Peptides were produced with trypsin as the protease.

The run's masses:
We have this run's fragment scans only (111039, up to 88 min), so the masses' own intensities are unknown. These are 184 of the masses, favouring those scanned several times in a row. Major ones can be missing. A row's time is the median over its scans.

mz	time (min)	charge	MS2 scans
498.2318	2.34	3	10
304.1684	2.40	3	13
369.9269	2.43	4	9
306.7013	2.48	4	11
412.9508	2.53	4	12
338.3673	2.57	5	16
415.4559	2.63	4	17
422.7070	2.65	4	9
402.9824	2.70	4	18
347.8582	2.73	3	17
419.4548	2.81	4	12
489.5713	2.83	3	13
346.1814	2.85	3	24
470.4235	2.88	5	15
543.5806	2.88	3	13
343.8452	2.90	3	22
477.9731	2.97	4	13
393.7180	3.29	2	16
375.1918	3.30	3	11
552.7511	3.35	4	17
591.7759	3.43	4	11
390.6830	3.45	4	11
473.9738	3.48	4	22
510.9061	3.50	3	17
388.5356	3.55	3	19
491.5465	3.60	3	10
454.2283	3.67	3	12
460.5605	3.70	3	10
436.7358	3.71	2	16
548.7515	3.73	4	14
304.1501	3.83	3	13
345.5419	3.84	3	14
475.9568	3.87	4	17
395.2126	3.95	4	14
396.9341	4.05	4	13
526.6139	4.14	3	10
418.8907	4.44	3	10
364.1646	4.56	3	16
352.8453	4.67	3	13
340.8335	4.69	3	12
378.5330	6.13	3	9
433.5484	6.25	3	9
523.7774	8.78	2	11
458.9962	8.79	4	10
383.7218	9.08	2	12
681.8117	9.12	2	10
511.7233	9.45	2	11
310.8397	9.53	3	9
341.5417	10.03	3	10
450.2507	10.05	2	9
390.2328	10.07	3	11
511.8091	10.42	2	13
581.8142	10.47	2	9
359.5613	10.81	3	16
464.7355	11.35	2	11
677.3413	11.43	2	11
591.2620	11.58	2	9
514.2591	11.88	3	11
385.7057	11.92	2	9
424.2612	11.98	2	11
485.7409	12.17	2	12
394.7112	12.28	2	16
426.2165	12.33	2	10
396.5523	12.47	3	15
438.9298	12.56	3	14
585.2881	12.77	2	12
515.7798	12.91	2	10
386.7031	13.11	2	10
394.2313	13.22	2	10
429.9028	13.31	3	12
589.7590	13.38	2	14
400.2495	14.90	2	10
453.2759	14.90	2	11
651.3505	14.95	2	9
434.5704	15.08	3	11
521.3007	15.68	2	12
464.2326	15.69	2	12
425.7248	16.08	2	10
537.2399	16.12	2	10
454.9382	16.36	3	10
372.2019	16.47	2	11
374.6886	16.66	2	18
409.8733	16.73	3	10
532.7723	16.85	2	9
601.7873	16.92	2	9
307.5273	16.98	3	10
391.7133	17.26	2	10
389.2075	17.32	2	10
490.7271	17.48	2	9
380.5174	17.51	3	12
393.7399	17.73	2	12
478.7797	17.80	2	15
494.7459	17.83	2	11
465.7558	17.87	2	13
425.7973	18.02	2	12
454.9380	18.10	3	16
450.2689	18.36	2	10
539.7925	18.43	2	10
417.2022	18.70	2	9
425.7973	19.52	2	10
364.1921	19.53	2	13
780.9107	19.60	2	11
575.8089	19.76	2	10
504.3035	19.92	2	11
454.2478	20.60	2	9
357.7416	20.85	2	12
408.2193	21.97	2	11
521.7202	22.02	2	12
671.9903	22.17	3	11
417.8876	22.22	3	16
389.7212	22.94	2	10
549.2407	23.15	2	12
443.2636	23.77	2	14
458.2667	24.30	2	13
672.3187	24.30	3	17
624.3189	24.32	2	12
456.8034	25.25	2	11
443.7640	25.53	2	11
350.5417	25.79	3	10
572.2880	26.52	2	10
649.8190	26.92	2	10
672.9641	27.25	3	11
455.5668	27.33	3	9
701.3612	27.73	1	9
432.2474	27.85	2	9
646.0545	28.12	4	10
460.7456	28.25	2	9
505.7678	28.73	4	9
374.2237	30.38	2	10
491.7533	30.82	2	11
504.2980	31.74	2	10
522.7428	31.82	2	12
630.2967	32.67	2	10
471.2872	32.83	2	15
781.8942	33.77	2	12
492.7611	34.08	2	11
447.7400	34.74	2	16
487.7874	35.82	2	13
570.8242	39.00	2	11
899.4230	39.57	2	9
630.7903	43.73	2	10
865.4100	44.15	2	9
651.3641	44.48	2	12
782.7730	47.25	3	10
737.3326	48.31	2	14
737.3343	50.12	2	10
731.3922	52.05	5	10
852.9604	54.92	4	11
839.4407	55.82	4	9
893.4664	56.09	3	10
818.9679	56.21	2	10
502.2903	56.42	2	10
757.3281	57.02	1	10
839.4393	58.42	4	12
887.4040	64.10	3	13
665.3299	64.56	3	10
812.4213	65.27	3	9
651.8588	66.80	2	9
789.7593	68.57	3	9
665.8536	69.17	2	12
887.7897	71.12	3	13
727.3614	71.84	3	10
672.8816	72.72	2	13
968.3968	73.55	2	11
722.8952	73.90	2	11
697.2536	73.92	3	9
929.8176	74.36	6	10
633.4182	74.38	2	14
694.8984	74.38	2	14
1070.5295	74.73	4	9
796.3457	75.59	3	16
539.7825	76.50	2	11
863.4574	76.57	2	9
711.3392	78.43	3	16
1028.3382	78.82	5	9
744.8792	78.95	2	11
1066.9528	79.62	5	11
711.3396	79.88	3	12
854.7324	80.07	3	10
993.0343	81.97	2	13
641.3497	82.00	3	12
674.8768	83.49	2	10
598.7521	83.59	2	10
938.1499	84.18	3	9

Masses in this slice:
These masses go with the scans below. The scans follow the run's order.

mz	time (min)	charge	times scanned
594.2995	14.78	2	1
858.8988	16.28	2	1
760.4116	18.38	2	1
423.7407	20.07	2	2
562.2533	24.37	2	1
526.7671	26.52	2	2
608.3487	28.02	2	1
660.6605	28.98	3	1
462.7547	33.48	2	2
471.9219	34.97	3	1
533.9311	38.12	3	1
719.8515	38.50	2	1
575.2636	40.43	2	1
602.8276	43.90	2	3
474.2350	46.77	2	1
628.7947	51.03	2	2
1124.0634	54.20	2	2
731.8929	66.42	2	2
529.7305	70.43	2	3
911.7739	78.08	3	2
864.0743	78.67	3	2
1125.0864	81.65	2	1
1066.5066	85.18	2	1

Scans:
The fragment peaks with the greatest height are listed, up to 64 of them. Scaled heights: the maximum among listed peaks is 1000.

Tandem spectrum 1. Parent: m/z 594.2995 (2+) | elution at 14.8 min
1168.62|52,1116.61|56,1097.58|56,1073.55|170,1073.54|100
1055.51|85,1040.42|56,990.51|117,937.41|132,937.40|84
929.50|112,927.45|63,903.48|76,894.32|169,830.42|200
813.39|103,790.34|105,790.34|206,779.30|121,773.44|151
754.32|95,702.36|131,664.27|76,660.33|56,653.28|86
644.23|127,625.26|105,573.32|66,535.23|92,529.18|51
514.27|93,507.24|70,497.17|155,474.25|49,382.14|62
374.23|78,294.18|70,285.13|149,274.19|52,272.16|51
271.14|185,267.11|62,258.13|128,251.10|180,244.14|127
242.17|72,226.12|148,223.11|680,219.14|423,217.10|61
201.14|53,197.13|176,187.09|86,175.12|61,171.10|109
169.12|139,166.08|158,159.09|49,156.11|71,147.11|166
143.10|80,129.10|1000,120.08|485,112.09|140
Top candidate: EGAVQEVMAPR isolated at M+1 (90%)
Assignments:
| m/z | ion |
|---|---|
| 112.09 | imm(R-NH3) |
| 175.12 | y1 |
| 474.25 | y4 |
| 573.32 | y5 |
| 702.36 | y6 |
| 813.39 | y7-NH3 |
| 830.42 | y7 |
| 929.50 | y8 |

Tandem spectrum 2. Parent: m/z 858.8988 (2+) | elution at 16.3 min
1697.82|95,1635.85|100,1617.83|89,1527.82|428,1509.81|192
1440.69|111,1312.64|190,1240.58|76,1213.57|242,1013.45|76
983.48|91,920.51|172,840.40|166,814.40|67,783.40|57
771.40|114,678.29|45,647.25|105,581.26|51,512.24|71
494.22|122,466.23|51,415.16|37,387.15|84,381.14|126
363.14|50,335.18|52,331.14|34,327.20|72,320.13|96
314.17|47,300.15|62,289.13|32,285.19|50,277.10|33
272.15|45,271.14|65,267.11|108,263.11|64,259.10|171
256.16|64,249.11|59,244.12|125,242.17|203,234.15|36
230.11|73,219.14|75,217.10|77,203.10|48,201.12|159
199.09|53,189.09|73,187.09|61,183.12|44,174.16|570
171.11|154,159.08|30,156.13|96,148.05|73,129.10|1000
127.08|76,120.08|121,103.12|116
Top candidate: TVEGDLRPDTEVQEE (65%)
Assignments:
| m/z | ion |
|---|---|
| 277.10 | y2 |
| 387.15 | y3-H2O |
| 771.40 | b7 |
| 983.48 | b9 |
| 1213.57 | b11 |
| 1312.64 | b12 |
| 1440.69 | b13 |

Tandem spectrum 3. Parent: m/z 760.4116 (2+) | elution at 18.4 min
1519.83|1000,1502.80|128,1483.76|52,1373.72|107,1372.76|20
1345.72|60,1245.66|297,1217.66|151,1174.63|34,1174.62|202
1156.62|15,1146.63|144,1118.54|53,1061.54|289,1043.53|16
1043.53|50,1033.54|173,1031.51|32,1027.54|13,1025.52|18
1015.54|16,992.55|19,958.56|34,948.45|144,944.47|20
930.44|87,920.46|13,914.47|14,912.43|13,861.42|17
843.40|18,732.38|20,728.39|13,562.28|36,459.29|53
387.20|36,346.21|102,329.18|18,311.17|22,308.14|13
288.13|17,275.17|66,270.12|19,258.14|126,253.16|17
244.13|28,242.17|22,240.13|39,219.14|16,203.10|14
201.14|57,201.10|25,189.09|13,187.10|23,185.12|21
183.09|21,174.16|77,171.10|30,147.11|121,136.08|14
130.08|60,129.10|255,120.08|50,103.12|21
Top candidate: FSGNRPTTSILAQK (99%)
Assignments:
| m/z | ion |
|---|---|
| 120.08 | imm(F) |
| 129.10 | y1-H2O |
| 147.11 | y1 |
| 258.14 | y2-NH3 |
| 275.17 | y2 |
| 329.18 | y3-NH3 |
| 346.21 | y3 |
| 459.29 | y4 |
| 562.28 | b5 |
| 861.42 | b8 |
| 920.46 | a9 |
| 930.44 | b9-H2O |
| 948.45 | b9 |
| 958.56 | y9 |
| 1033.54 | a10 |
| 1043.53 | b10-H2O |
| 1061.54 | b10 |
| 1146.63 | a11 |
| 1156.62 | b11-H2O |
| 1174.62 | b11 |
| 1217.66 | a12 |
| 1245.66 | b12 |
| 1345.72 | a13 |
| 1372.76 | y13 |
| 1373.72 | b13 |
| 1519.83 | prec |

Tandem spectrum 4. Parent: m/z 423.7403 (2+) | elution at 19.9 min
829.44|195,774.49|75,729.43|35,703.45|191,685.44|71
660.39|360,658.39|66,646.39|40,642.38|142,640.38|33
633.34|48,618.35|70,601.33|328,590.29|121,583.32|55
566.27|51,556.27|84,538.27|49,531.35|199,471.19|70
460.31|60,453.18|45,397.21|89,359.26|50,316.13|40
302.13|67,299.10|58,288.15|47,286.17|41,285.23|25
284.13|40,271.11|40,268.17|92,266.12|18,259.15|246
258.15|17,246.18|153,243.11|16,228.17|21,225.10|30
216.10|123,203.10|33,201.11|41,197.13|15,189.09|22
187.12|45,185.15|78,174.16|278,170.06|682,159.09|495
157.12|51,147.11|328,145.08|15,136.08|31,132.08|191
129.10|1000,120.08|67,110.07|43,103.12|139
Top candidate: WEATLVK (99%)
Assignments:
| m/z | ion |
|---|---|
| 129.10 | y1-H2O |
| 147.11 | y1 |
| 159.09 | imm(W) |
| 228.17 | y2-H2O |
| 246.18 | y2 |
| 284.13 | EAT-H2O internal |
| 302.13 | EAT internal |
| 316.13 | b2 |
| 359.26 | y3 |
| 460.31 | y4 |
| 531.35 | y5 |
| 642.38 | y6-H2O |
| 660.39 | y6 |

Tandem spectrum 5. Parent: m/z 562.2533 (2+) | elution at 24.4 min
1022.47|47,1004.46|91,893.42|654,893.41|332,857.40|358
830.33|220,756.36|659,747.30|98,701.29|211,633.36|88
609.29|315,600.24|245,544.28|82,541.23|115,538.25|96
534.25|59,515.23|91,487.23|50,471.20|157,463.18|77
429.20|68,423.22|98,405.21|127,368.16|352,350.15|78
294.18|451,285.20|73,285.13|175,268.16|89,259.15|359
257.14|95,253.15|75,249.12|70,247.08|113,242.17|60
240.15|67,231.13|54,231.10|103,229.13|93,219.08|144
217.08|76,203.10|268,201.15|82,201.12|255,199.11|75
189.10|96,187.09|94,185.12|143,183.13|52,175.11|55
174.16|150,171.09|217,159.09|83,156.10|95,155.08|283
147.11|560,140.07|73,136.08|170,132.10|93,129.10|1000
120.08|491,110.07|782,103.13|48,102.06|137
Top candidate: TEHFADEFK (99%)
Assignments:
| m/z | ion |
|---|---|
| 102.06 | imm(E) |
| 110.07 | imm(H) |
| 120.08 | imm(F) |
| 129.10 | y1-H2O |
| 147.11 | y1 |
| 203.10 | a2 |
| 231.10 | b2 |
| 257.14 | HF-CO internal |
| 285.13 | HF internal |
| 294.18 | y2 |
| 350.15 | b3-H2O |
| 368.16 | b3 |
| 405.21 | y3-H2O |
| 423.22 | y3 |
| 471.20 | HFAD internal |
| 487.23 | a4 |
| 515.23 | b4 |
| 538.25 | y4 |
| 609.29 | y5 |
| 701.29 | b6 |
| 756.36 | y6 |
| 830.33 | b7 |
| 893.41 | y7 |
| 1004.46 | y8-H2O |
| 1022.47 | y8 |

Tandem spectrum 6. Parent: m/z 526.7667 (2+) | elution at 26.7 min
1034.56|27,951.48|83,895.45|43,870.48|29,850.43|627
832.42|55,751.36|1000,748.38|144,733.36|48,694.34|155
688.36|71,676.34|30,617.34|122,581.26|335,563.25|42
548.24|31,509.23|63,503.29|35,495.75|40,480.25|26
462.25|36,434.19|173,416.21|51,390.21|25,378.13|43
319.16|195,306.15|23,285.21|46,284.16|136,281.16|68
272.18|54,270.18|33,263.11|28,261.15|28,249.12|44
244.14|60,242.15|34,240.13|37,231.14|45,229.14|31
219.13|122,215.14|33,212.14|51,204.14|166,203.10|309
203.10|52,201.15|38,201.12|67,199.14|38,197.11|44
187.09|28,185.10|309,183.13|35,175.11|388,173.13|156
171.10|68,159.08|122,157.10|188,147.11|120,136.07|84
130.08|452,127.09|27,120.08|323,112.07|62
Top candidate: TTVGLFDDGK (99%)
Assignments:
| m/z | ion |
|---|---|
| 120.08 | imm(F) |
| 130.08 | y1-NH3 |
| 157.10 | VG internal |
| 175.11 | a2 |
| 203.10 | b2 |
| 270.18 | VGL internal |
| 284.16 | b3-H2O |
| 319.16 | y3 |
| 378.13 | FDD internal |
| 563.25 | y5-H2O |
| 581.26 | y5 |
| 694.34 | y6 |
| 733.36 | y7-H2O |
| 751.36 | y7 |
| 832.42 | y8-H2O |
| 850.43 | y8 |
| 951.48 | y9 |

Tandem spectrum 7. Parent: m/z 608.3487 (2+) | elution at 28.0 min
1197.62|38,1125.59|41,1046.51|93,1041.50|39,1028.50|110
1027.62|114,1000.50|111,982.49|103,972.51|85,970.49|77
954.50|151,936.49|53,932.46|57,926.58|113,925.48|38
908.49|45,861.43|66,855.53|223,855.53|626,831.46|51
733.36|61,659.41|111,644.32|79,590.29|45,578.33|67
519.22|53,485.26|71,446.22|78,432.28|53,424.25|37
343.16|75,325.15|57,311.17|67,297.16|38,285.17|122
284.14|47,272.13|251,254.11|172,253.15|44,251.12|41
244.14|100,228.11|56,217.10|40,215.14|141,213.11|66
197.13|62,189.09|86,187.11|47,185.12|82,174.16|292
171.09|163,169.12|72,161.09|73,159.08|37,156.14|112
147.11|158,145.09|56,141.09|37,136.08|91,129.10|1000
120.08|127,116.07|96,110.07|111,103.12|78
Top candidate: STTAPVNIATLK (85%)
Assignments:
| m/z | ion |
|---|---|
| 129.10 | y1-H2O |
| 161.09 | a2 |
| 189.09 | b2 |
| 272.13 | b3-H2O |
| 311.17 | PVN internal |
| 343.16 | b4-H2O |
| 424.25 | PVNI internal |
| 432.28 | y4 |
| 659.41 | y6 |
| 855.53 | y8 |
| 926.58 | y9 |
| 1027.62 | y10 |

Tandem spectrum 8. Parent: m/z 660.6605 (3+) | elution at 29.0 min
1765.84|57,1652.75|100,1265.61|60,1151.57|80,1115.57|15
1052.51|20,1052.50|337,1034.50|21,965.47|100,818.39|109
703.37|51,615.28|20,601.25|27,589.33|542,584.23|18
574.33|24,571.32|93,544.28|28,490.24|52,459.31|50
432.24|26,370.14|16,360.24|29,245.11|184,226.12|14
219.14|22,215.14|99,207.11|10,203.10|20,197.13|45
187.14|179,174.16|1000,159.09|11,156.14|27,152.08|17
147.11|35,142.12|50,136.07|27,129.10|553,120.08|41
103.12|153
Top candidate: ITIDGNTNVSFDEDVGKR (99%)
Assignments:
| m/z | ion |
|---|---|
| 120.08 | imm(F) |
| 197.13 | b2-H2O |
| 360.24 | y3 |
| 459.31 | y4 |
| 574.33 | y5 |
| 703.37 | y6 |
| 965.47 | y8 |
| 1034.50 | y9-H2O |
| 1052.50 | y9 |
| 1151.57 | y10 |
| 1265.61 | y11 |
| 1652.75 | y15 |
| 1765.84 | y16 |

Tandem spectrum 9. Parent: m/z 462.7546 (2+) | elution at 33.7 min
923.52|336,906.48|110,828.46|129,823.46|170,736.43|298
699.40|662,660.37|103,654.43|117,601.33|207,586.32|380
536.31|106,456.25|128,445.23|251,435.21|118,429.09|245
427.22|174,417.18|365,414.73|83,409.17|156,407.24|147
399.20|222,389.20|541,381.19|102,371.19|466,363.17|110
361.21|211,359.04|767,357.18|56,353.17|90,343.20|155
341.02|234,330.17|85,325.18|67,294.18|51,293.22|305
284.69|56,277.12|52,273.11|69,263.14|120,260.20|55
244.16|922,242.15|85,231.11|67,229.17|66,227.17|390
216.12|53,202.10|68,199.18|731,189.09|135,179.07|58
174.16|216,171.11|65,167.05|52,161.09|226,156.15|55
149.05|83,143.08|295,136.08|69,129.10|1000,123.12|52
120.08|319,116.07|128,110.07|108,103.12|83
Top candidate: TSSLEFLK (95%)
Assignments:
| m/z | ion |
|---|---|
| 120.08 | imm(F) |
| 161.09 | a2 |
| 189.09 | b2 |
| 260.20 | y2 |
| 536.31 | y4 |
| 736.43 | y6 |
| 823.46 | y7 |

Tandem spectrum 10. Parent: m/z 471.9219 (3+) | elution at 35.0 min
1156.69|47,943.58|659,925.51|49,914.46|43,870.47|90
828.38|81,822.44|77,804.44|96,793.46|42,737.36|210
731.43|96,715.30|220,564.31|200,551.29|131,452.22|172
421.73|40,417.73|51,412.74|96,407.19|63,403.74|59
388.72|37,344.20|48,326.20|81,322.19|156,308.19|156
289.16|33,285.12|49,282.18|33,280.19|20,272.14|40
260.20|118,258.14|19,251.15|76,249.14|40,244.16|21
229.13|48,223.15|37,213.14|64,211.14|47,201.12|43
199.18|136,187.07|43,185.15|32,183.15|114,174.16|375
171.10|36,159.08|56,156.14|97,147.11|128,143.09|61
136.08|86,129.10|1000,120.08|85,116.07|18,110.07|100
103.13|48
Top candidate: HLALEIGEVYNR (99%)
Assignments:
| m/z | ion |
|---|---|
| 110.07 | imm(H) |
| 136.08 | imm(Y) |
| 223.15 | a2 |
| 251.15 | b2 |
| 289.16 | y2 |
| 322.19 | b3 |
| 452.22 | y3 |
| 551.29 | y4 |
| 564.31 | b5 |
| 737.36 | y6 |

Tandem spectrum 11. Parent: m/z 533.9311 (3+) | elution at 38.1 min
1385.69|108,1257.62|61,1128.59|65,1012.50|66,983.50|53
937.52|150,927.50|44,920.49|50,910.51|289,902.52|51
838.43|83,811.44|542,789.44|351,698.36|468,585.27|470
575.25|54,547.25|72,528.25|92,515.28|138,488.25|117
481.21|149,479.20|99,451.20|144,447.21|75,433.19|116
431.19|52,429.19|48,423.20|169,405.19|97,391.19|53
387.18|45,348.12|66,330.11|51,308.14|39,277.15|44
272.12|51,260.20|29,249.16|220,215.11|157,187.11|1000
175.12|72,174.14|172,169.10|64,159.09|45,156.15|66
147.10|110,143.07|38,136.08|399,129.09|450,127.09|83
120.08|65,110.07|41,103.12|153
Top candidate: DVGAEW[Dioxidation]VILGHSER (90%)
Assignments:
| m/z | ion |
|---|---|
| 110.07 | imm(H) |
| 175.12 | y1 |
| 187.11 | a2 |
| 215.11 | b2 |
| 272.12 | b3 |
| 330.11 | EW[Dioxidation]-H2O internal |
| 348.12 | EW[Dioxidation] internal |
| 391.19 | y3 |
| 528.25 | y4 |
| 585.27 | y5 |
| 698.36 | y6 |
| 811.44 | y7 |
| 910.51 | y8 |
| 1128.59 | y9 |
| 1257.62 | y10 |
| 1385.69 | y12 |

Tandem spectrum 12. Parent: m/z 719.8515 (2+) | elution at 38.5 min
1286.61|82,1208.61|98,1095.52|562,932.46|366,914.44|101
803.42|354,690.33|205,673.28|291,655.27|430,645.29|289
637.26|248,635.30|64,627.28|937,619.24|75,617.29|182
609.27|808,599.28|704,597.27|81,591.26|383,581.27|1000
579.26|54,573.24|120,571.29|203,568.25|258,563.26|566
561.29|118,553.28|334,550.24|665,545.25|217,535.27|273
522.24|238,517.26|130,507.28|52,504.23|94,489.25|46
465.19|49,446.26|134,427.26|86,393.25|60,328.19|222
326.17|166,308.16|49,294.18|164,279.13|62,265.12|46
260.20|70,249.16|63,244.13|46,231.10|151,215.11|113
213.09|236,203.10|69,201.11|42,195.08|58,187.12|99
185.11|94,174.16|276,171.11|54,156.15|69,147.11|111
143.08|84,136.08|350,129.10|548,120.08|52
Top candidate: ETIYELEDGELK (99%)
Assignments:
| m/z | ion |
|---|---|
| 129.10 | y1-H2O |
| 136.08 | imm(Y) |
| 203.10 | a2 |
| 231.10 | b2 |
| 260.20 | y2 |
| 326.17 | b3-H2O |
| 446.26 | y4 |
| 561.29 | y5 |
| 690.33 | y6 |
| 803.42 | y7 |
| 914.44 | y8-H2O |
| 932.46 | y8 |
| 1095.52 | y9 |
| 1208.61 | y10 |

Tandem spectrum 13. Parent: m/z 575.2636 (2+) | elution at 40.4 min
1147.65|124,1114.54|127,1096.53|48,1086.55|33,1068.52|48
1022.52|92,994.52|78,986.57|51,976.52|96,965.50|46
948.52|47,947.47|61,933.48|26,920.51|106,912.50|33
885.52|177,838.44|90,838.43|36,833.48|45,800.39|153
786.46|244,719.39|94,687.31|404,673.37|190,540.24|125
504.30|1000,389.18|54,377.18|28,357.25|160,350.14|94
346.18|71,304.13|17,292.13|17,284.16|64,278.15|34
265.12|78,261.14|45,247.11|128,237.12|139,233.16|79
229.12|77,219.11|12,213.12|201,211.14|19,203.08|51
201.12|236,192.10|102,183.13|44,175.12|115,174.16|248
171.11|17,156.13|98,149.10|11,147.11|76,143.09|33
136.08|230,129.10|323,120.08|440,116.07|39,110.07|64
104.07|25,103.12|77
Top candidate: SDFIFYSDR (99%)
Assignments:
| m/z | ion |
|---|---|
| 120.08 | imm(F) |
| 136.08 | imm(Y) |
| 175.12 | y1 |
| 350.14 | b3 |
| 377.18 | y3 |
| 540.24 | y4 |
| 687.31 | y5 |
| 800.39 | y6 |
| 947.47 | y7 |

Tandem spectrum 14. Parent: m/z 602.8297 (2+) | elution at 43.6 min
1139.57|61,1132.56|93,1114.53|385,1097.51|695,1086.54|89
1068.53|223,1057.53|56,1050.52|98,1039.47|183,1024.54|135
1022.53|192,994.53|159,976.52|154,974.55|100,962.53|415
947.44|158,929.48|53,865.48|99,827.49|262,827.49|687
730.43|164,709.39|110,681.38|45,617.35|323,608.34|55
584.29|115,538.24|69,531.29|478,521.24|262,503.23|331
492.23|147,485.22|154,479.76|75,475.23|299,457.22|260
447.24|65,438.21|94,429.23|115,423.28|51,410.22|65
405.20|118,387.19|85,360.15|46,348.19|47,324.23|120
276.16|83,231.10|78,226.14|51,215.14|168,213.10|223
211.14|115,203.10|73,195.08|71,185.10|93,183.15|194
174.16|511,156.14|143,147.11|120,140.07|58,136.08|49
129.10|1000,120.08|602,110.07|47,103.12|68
Top candidate: unassigned

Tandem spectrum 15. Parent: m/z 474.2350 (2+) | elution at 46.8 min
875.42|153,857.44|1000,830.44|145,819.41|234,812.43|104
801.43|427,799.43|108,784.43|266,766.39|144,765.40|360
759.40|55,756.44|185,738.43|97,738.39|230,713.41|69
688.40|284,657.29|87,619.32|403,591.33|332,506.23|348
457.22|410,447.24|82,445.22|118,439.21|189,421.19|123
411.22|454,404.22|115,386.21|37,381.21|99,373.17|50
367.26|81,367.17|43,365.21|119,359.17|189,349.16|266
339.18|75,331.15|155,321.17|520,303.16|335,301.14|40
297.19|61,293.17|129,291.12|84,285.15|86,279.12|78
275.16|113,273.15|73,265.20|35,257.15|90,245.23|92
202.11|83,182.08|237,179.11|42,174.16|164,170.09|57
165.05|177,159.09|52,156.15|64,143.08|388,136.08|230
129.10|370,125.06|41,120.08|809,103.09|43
Top candidate: RSDFIFY (35%)
Assignments:
| m/z | ion |
|---|---|
| 120.08 | imm(F) |
| 136.08 | imm(Y) |
| 182.08 | y1 |
| 359.17 | b3 |
| 506.23 | b4 |
| 591.33 | a5 |
| 619.32 | b5 |
| 738.39 | a6 |
| 766.39 | b6 |

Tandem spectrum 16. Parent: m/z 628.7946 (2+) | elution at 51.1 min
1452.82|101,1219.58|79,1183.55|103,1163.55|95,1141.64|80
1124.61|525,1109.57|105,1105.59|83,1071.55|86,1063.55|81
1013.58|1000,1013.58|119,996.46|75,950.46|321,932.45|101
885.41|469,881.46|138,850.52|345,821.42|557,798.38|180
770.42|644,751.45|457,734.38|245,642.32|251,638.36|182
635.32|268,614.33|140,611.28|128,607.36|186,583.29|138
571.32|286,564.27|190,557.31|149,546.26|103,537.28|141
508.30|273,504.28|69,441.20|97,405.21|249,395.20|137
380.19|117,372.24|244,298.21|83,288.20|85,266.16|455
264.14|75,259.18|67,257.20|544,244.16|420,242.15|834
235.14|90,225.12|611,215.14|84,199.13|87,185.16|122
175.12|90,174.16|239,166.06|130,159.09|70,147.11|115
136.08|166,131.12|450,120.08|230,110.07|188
Top candidate: [Acetyl]-SIESYAM[Oxidation]ELR (99%)
Assignments:
| m/z | ion |
|---|---|
| 136.08 | imm(Y) |
| 215.14 | a2 |
| 225.12 | b2-H2O |
| 288.20 | y2 |
| 441.20 | b4-H2O |
| 571.32 | y5-CH4SO |
| 635.32 | y5 |
| 734.38 | y6-CH4SO |
| 798.38 | y6 |
| 821.42 | y7-CH4SO |
| 885.41 | y7 |
| 950.46 | y8-CH4SO |

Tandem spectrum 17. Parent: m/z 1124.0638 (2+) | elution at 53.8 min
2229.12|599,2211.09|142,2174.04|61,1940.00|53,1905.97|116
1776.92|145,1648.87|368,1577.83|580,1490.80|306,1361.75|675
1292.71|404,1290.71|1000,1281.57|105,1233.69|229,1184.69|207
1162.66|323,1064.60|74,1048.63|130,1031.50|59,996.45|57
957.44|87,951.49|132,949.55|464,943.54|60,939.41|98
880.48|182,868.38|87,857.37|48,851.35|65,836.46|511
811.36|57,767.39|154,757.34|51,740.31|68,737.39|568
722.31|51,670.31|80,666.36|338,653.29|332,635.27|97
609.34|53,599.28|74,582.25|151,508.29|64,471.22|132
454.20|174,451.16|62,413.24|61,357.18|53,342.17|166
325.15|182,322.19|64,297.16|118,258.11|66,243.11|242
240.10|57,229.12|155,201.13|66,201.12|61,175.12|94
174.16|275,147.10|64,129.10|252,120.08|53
Top candidate: QNVEQASEAGANVIVAGTSVFR (90%)
Assignments:
| m/z | ion |
|---|---|
| 120.08 | imm(F) |
| 175.12 | y1 |
| 243.11 | b2 |
| 258.11 | EQ internal |
| 322.19 | y2 |
| 325.15 | b3-NH3 |
| 342.17 | b3 |
| 357.18 | VEQ internal |
| 454.20 | b4-NH3 |
| 471.22 | b4 |
| 508.29 | y4 |
| 582.25 | b5-NH3 |
| 599.28 | b5 |
| 609.34 | y5 |
| 653.29 | b6-NH3 |
| 666.36 | y6 |
| 670.31 | b6 |
| 737.39 | y7 |
| 757.34 | b7 |
| 836.46 | y8 |
| 868.38 | b8-H2O |
| 939.41 | b9-H2O |
| 949.55 | y9 |
| 957.44 | b9 |
| 1048.63 | y10 |
| 1162.66 | y11 |
| 1233.69 | y12 |
| 1281.57 | b13-NH3 |
| 1290.71 | y13 |
| 1361.75 | y14 |
| 1490.80 | y15 |
| 1577.83 | y16 |
| 1648.87 | y17 |
| 1776.92 | y18 |
| 1905.97 | y19 |

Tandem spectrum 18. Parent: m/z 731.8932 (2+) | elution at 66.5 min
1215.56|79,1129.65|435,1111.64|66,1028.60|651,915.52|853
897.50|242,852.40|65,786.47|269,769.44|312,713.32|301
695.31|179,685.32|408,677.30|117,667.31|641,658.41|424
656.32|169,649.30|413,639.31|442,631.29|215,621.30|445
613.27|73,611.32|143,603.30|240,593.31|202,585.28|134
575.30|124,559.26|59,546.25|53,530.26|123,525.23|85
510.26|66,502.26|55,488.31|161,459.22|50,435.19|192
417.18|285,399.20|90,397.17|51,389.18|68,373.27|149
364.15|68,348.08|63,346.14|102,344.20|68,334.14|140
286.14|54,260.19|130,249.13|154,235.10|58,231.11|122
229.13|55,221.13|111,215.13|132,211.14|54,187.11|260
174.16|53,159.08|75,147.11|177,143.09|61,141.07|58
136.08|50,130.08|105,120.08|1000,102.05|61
Top candidate: ADFTLEQGLDLLK (99%)
Assignments:
| m/z | ion |
|---|---|
| 102.05 | imm(E) |
| 120.08 | imm(F) |
| 147.11 | y1 |
| 286.14 | GLD internal |
| 334.14 | b3 |
| 346.14 | DFT-H2O internal |
| 364.15 | DFT internal |
| 417.18 | b4-H2O |
| 435.19 | b4 |
| 488.31 | y4 |
| 530.26 | b5-H2O |
| 658.41 | y6 |
| 769.44 | y7-NH3 |
| 786.47 | y7 |
| 897.50 | y8-H2O |
| 915.52 | y8 |
| 1028.60 | y9 |
| 1111.64 | y10-H2O |
| 1129.65 | y10 |

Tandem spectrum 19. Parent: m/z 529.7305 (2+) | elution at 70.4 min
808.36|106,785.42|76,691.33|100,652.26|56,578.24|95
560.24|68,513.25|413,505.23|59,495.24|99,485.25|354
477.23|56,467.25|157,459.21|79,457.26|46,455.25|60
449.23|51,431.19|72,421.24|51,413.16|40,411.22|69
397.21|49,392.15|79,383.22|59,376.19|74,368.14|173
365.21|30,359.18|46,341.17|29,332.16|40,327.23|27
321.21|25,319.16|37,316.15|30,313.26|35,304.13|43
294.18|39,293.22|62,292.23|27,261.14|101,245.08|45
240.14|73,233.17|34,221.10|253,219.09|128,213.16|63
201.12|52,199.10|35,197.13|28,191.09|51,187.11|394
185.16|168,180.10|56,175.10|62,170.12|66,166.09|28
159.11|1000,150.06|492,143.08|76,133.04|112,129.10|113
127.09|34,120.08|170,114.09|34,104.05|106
Top candidate: SVEDFLM[Oxidation]AM (99%)
Assignments:
| m/z | ion |
|---|---|
| 104.05 | imm(M) |
| 120.08 | imm(F) |
| 150.06 | y1 |
| 159.11 | a2 |
| 221.10 | y2 |
| 316.15 | b3 |
| 332.16 | LM[Oxidation]A internal |
| 368.14 | y3 |
| 376.19 | DFL internal |
| 413.16 | b4-H2O |
| 505.23 | EDFL internal |
| 560.24 | b5-H2O |
| 578.24 | b5 |
| 691.33 | b6 |
| 808.36 | y7-CH4SO |

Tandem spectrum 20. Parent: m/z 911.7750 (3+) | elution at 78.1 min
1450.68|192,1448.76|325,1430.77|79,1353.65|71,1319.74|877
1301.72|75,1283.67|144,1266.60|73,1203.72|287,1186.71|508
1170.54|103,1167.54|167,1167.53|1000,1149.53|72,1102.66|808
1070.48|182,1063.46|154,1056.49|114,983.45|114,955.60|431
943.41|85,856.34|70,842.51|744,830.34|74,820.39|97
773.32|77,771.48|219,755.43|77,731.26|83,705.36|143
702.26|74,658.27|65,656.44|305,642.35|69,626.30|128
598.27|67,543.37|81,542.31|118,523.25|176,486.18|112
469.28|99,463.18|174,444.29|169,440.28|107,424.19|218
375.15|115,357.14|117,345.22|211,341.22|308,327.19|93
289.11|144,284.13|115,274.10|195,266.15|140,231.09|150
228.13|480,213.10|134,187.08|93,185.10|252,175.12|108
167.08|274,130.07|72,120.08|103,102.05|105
Top candidate: INIVWEDDANLPSVPSYDYFTFK (99%)
Assignments:
| m/z | ion |
|---|---|
| 102.05 | imm(E) |
| 120.08 | imm(F) |
| 228.13 | b2 |
| 341.22 | b3 |
| 440.28 | b4 |
| 463.18 | PSYD internal |
| 705.36 | y5 |
| 820.39 | y6 |
| 983.45 | y7 |
| 1056.49 | b9 |
| 1070.48 | y8 |
| 1149.53 | y9-H2O |
| 1167.53 | y9 |
| 1170.54 | b10 |
| 1266.60 | y10 |
| 1353.65 | y11 |
| 1450.68 | y12 |

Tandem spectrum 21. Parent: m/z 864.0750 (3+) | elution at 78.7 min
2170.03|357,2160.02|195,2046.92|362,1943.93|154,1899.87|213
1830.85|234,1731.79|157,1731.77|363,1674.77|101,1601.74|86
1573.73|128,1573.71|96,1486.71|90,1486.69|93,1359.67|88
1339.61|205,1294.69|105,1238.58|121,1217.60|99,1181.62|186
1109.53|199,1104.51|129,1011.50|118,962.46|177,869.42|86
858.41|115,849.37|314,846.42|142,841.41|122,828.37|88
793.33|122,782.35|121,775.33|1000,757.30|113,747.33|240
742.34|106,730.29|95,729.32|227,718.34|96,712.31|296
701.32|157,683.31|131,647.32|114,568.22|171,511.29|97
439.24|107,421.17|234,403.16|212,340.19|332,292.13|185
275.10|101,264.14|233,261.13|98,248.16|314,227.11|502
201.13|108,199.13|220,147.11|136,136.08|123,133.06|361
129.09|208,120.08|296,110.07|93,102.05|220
Top candidate: QYEPELVGTSFTEFLHSFDDTK (99%)
Assignments:
| m/z | ion |
|---|---|
| 102.05 | imm(E) |
| 110.07 | imm(H) |
| 120.08 | imm(F) |
| 136.08 | imm(Y) |
| 248.16 | y2 |
| 264.14 | a2 |
| 275.10 | b2-NH3 |
| 292.13 | b2 |
| 340.19 | PEL internal |
| 403.16 | b3-H2O |
| 421.17 | b3 |
| 712.31 | y6 |
| 742.34 | b6-H2O |
| 841.41 | b7-H2O |
| 849.37 | y7 |
| 858.41 | prec-NH3 3+ |
| 962.46 | y8 |
| 1104.51 | b10 |
| 1109.53 | y9 |
| 1238.58 | y10 |
| 1339.61 | y11 |
| 1486.69 | y12 |
| 1573.71 | y13 |
| 1674.77 | y14 |
| 1731.79 | y15 |
| 1830.85 | y16 |
| 1943.93 | y17 |
| 2170.03 | y19 |

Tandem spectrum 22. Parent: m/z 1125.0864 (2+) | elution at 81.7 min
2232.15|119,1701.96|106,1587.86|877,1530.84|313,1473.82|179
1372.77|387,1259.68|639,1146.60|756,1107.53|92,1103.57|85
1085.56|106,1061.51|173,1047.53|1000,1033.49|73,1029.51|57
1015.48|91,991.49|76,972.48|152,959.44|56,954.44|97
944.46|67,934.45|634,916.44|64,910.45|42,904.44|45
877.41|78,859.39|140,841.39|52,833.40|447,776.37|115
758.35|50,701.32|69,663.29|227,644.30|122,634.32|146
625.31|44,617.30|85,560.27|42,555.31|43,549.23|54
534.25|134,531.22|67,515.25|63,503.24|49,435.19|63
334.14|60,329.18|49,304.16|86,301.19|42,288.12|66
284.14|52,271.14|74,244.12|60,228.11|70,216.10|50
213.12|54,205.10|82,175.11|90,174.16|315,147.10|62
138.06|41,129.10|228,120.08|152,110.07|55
Top candidate: FGETGGLGGTLLVLTGIETEER (99%)
Assignments:
| m/z | ion |
|---|---|
| 120.08 | imm(F) |
| 205.10 | b2 |
| 216.10 | TGG internal |
| 288.12 | GET internal |
| 304.16 | y2 |
| 329.18 | TGGL internal |
| 334.14 | b3 |
| 435.19 | b4 |
| 531.22 | b6-H2O |
| 534.25 | y4 |
| 549.23 | b6 |
| 644.30 | b7-H2O |
| 663.29 | y5 |
| 701.32 | b8-H2O |
| 758.35 | b9-H2O |
| 833.40 | y7 |
| 859.39 | b10-H2O |
| 877.41 | b10 |
| 916.44 | y8-H2O |
| 934.45 | y8 |
| 972.48 | b11-H2O |
| 1047.53 | y9 |
| 1085.56 | b12-H2O |
| 1103.57 | b12 |
| 1146.60 | y10 |
| 1259.68 | y11 |
| 1372.77 | y12 |
| 1530.84 | y14 |
| 1587.86 | y15 |

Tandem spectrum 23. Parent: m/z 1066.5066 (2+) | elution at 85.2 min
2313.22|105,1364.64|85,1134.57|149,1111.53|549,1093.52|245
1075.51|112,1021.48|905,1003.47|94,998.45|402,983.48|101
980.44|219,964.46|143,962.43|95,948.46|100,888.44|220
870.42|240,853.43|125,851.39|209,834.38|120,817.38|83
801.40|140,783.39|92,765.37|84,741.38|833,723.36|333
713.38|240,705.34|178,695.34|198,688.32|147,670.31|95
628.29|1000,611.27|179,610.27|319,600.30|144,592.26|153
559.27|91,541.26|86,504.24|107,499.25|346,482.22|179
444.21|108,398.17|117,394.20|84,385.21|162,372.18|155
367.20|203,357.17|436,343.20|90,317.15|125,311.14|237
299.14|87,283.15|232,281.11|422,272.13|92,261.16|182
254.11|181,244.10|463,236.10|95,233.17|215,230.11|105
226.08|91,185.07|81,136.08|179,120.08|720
Top candidate: FYSTQIEELPSSINELFD (90%)
Assignments:
| m/z | ion |
|---|---|
| 120.08 | imm(F) |
| 136.08 | imm(Y) |
| 254.11 | PSS-H2O internal |
| 272.13 | PSS internal |
| 281.11 | y2 |
| 283.15 | a2 |
| 299.14 | STQ-H2O internal |
| 311.14 | b2 |
| 317.15 | STQ internal |
| 343.20 | TQI internal |
| 372.18 | IEE internal |
| 385.21 | LPSS internal |
| 394.20 | y3 |
| 398.17 | b3 |
| 444.21 | SINE internal |
| 499.25 | PSSIN internal |
| 504.24 | NELF internal |
| 628.29 | PSSINE internal |
| 851.39 | b7-H2O |
| 980.44 | b8-H2O |
| 998.45 | b8 |
| 1003.47 | y9-H2O |
| 1021.48 | y9 |
| 1093.52 | b9-H2O |
| 1111.53 | b9 |
| 1134.57 | y10 |
| 1364.64 | b12-H2O |

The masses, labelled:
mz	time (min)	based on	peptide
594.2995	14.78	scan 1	EGAVQEVMAPR isolated at M+1
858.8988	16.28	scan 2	TVEGDLRPDTEVQEE (uncertain)
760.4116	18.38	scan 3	FSGNRPTTSILAQK
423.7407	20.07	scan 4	WEATLVK
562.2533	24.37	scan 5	TEHFADEFK
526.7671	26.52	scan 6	TTVGLFDDGK
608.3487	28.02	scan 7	STTAPVNIATLK
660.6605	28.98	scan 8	ITIDGNTNVSFDEDVGKR
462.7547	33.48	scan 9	TSSLEFLK
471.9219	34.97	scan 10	HLALEIGEVYNR
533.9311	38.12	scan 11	DVGAEW[Dioxidation]VILGHSER
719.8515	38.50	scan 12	ETIYELEDGELK
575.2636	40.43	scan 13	SDFIFYSDR
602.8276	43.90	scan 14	not assigned
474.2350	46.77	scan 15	RSDFIFY (only a guess)
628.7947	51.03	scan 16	[Acetyl]-SIESYAM[Oxidation]ELR
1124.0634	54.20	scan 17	QNVEQASEAGANVIVAGTSVFR
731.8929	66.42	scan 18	ADFTLEQGLDLLK
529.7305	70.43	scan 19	SVEDFLM[Oxidation]AM
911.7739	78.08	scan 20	INIVWEDDANLPSVPSYDYFTFK
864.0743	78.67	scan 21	QYEPELVGTSFTEFLHSFDDTK
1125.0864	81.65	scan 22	FGETGGLGGTLLVLTGIETEER
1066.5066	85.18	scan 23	FYSTQIEELPSSINELFD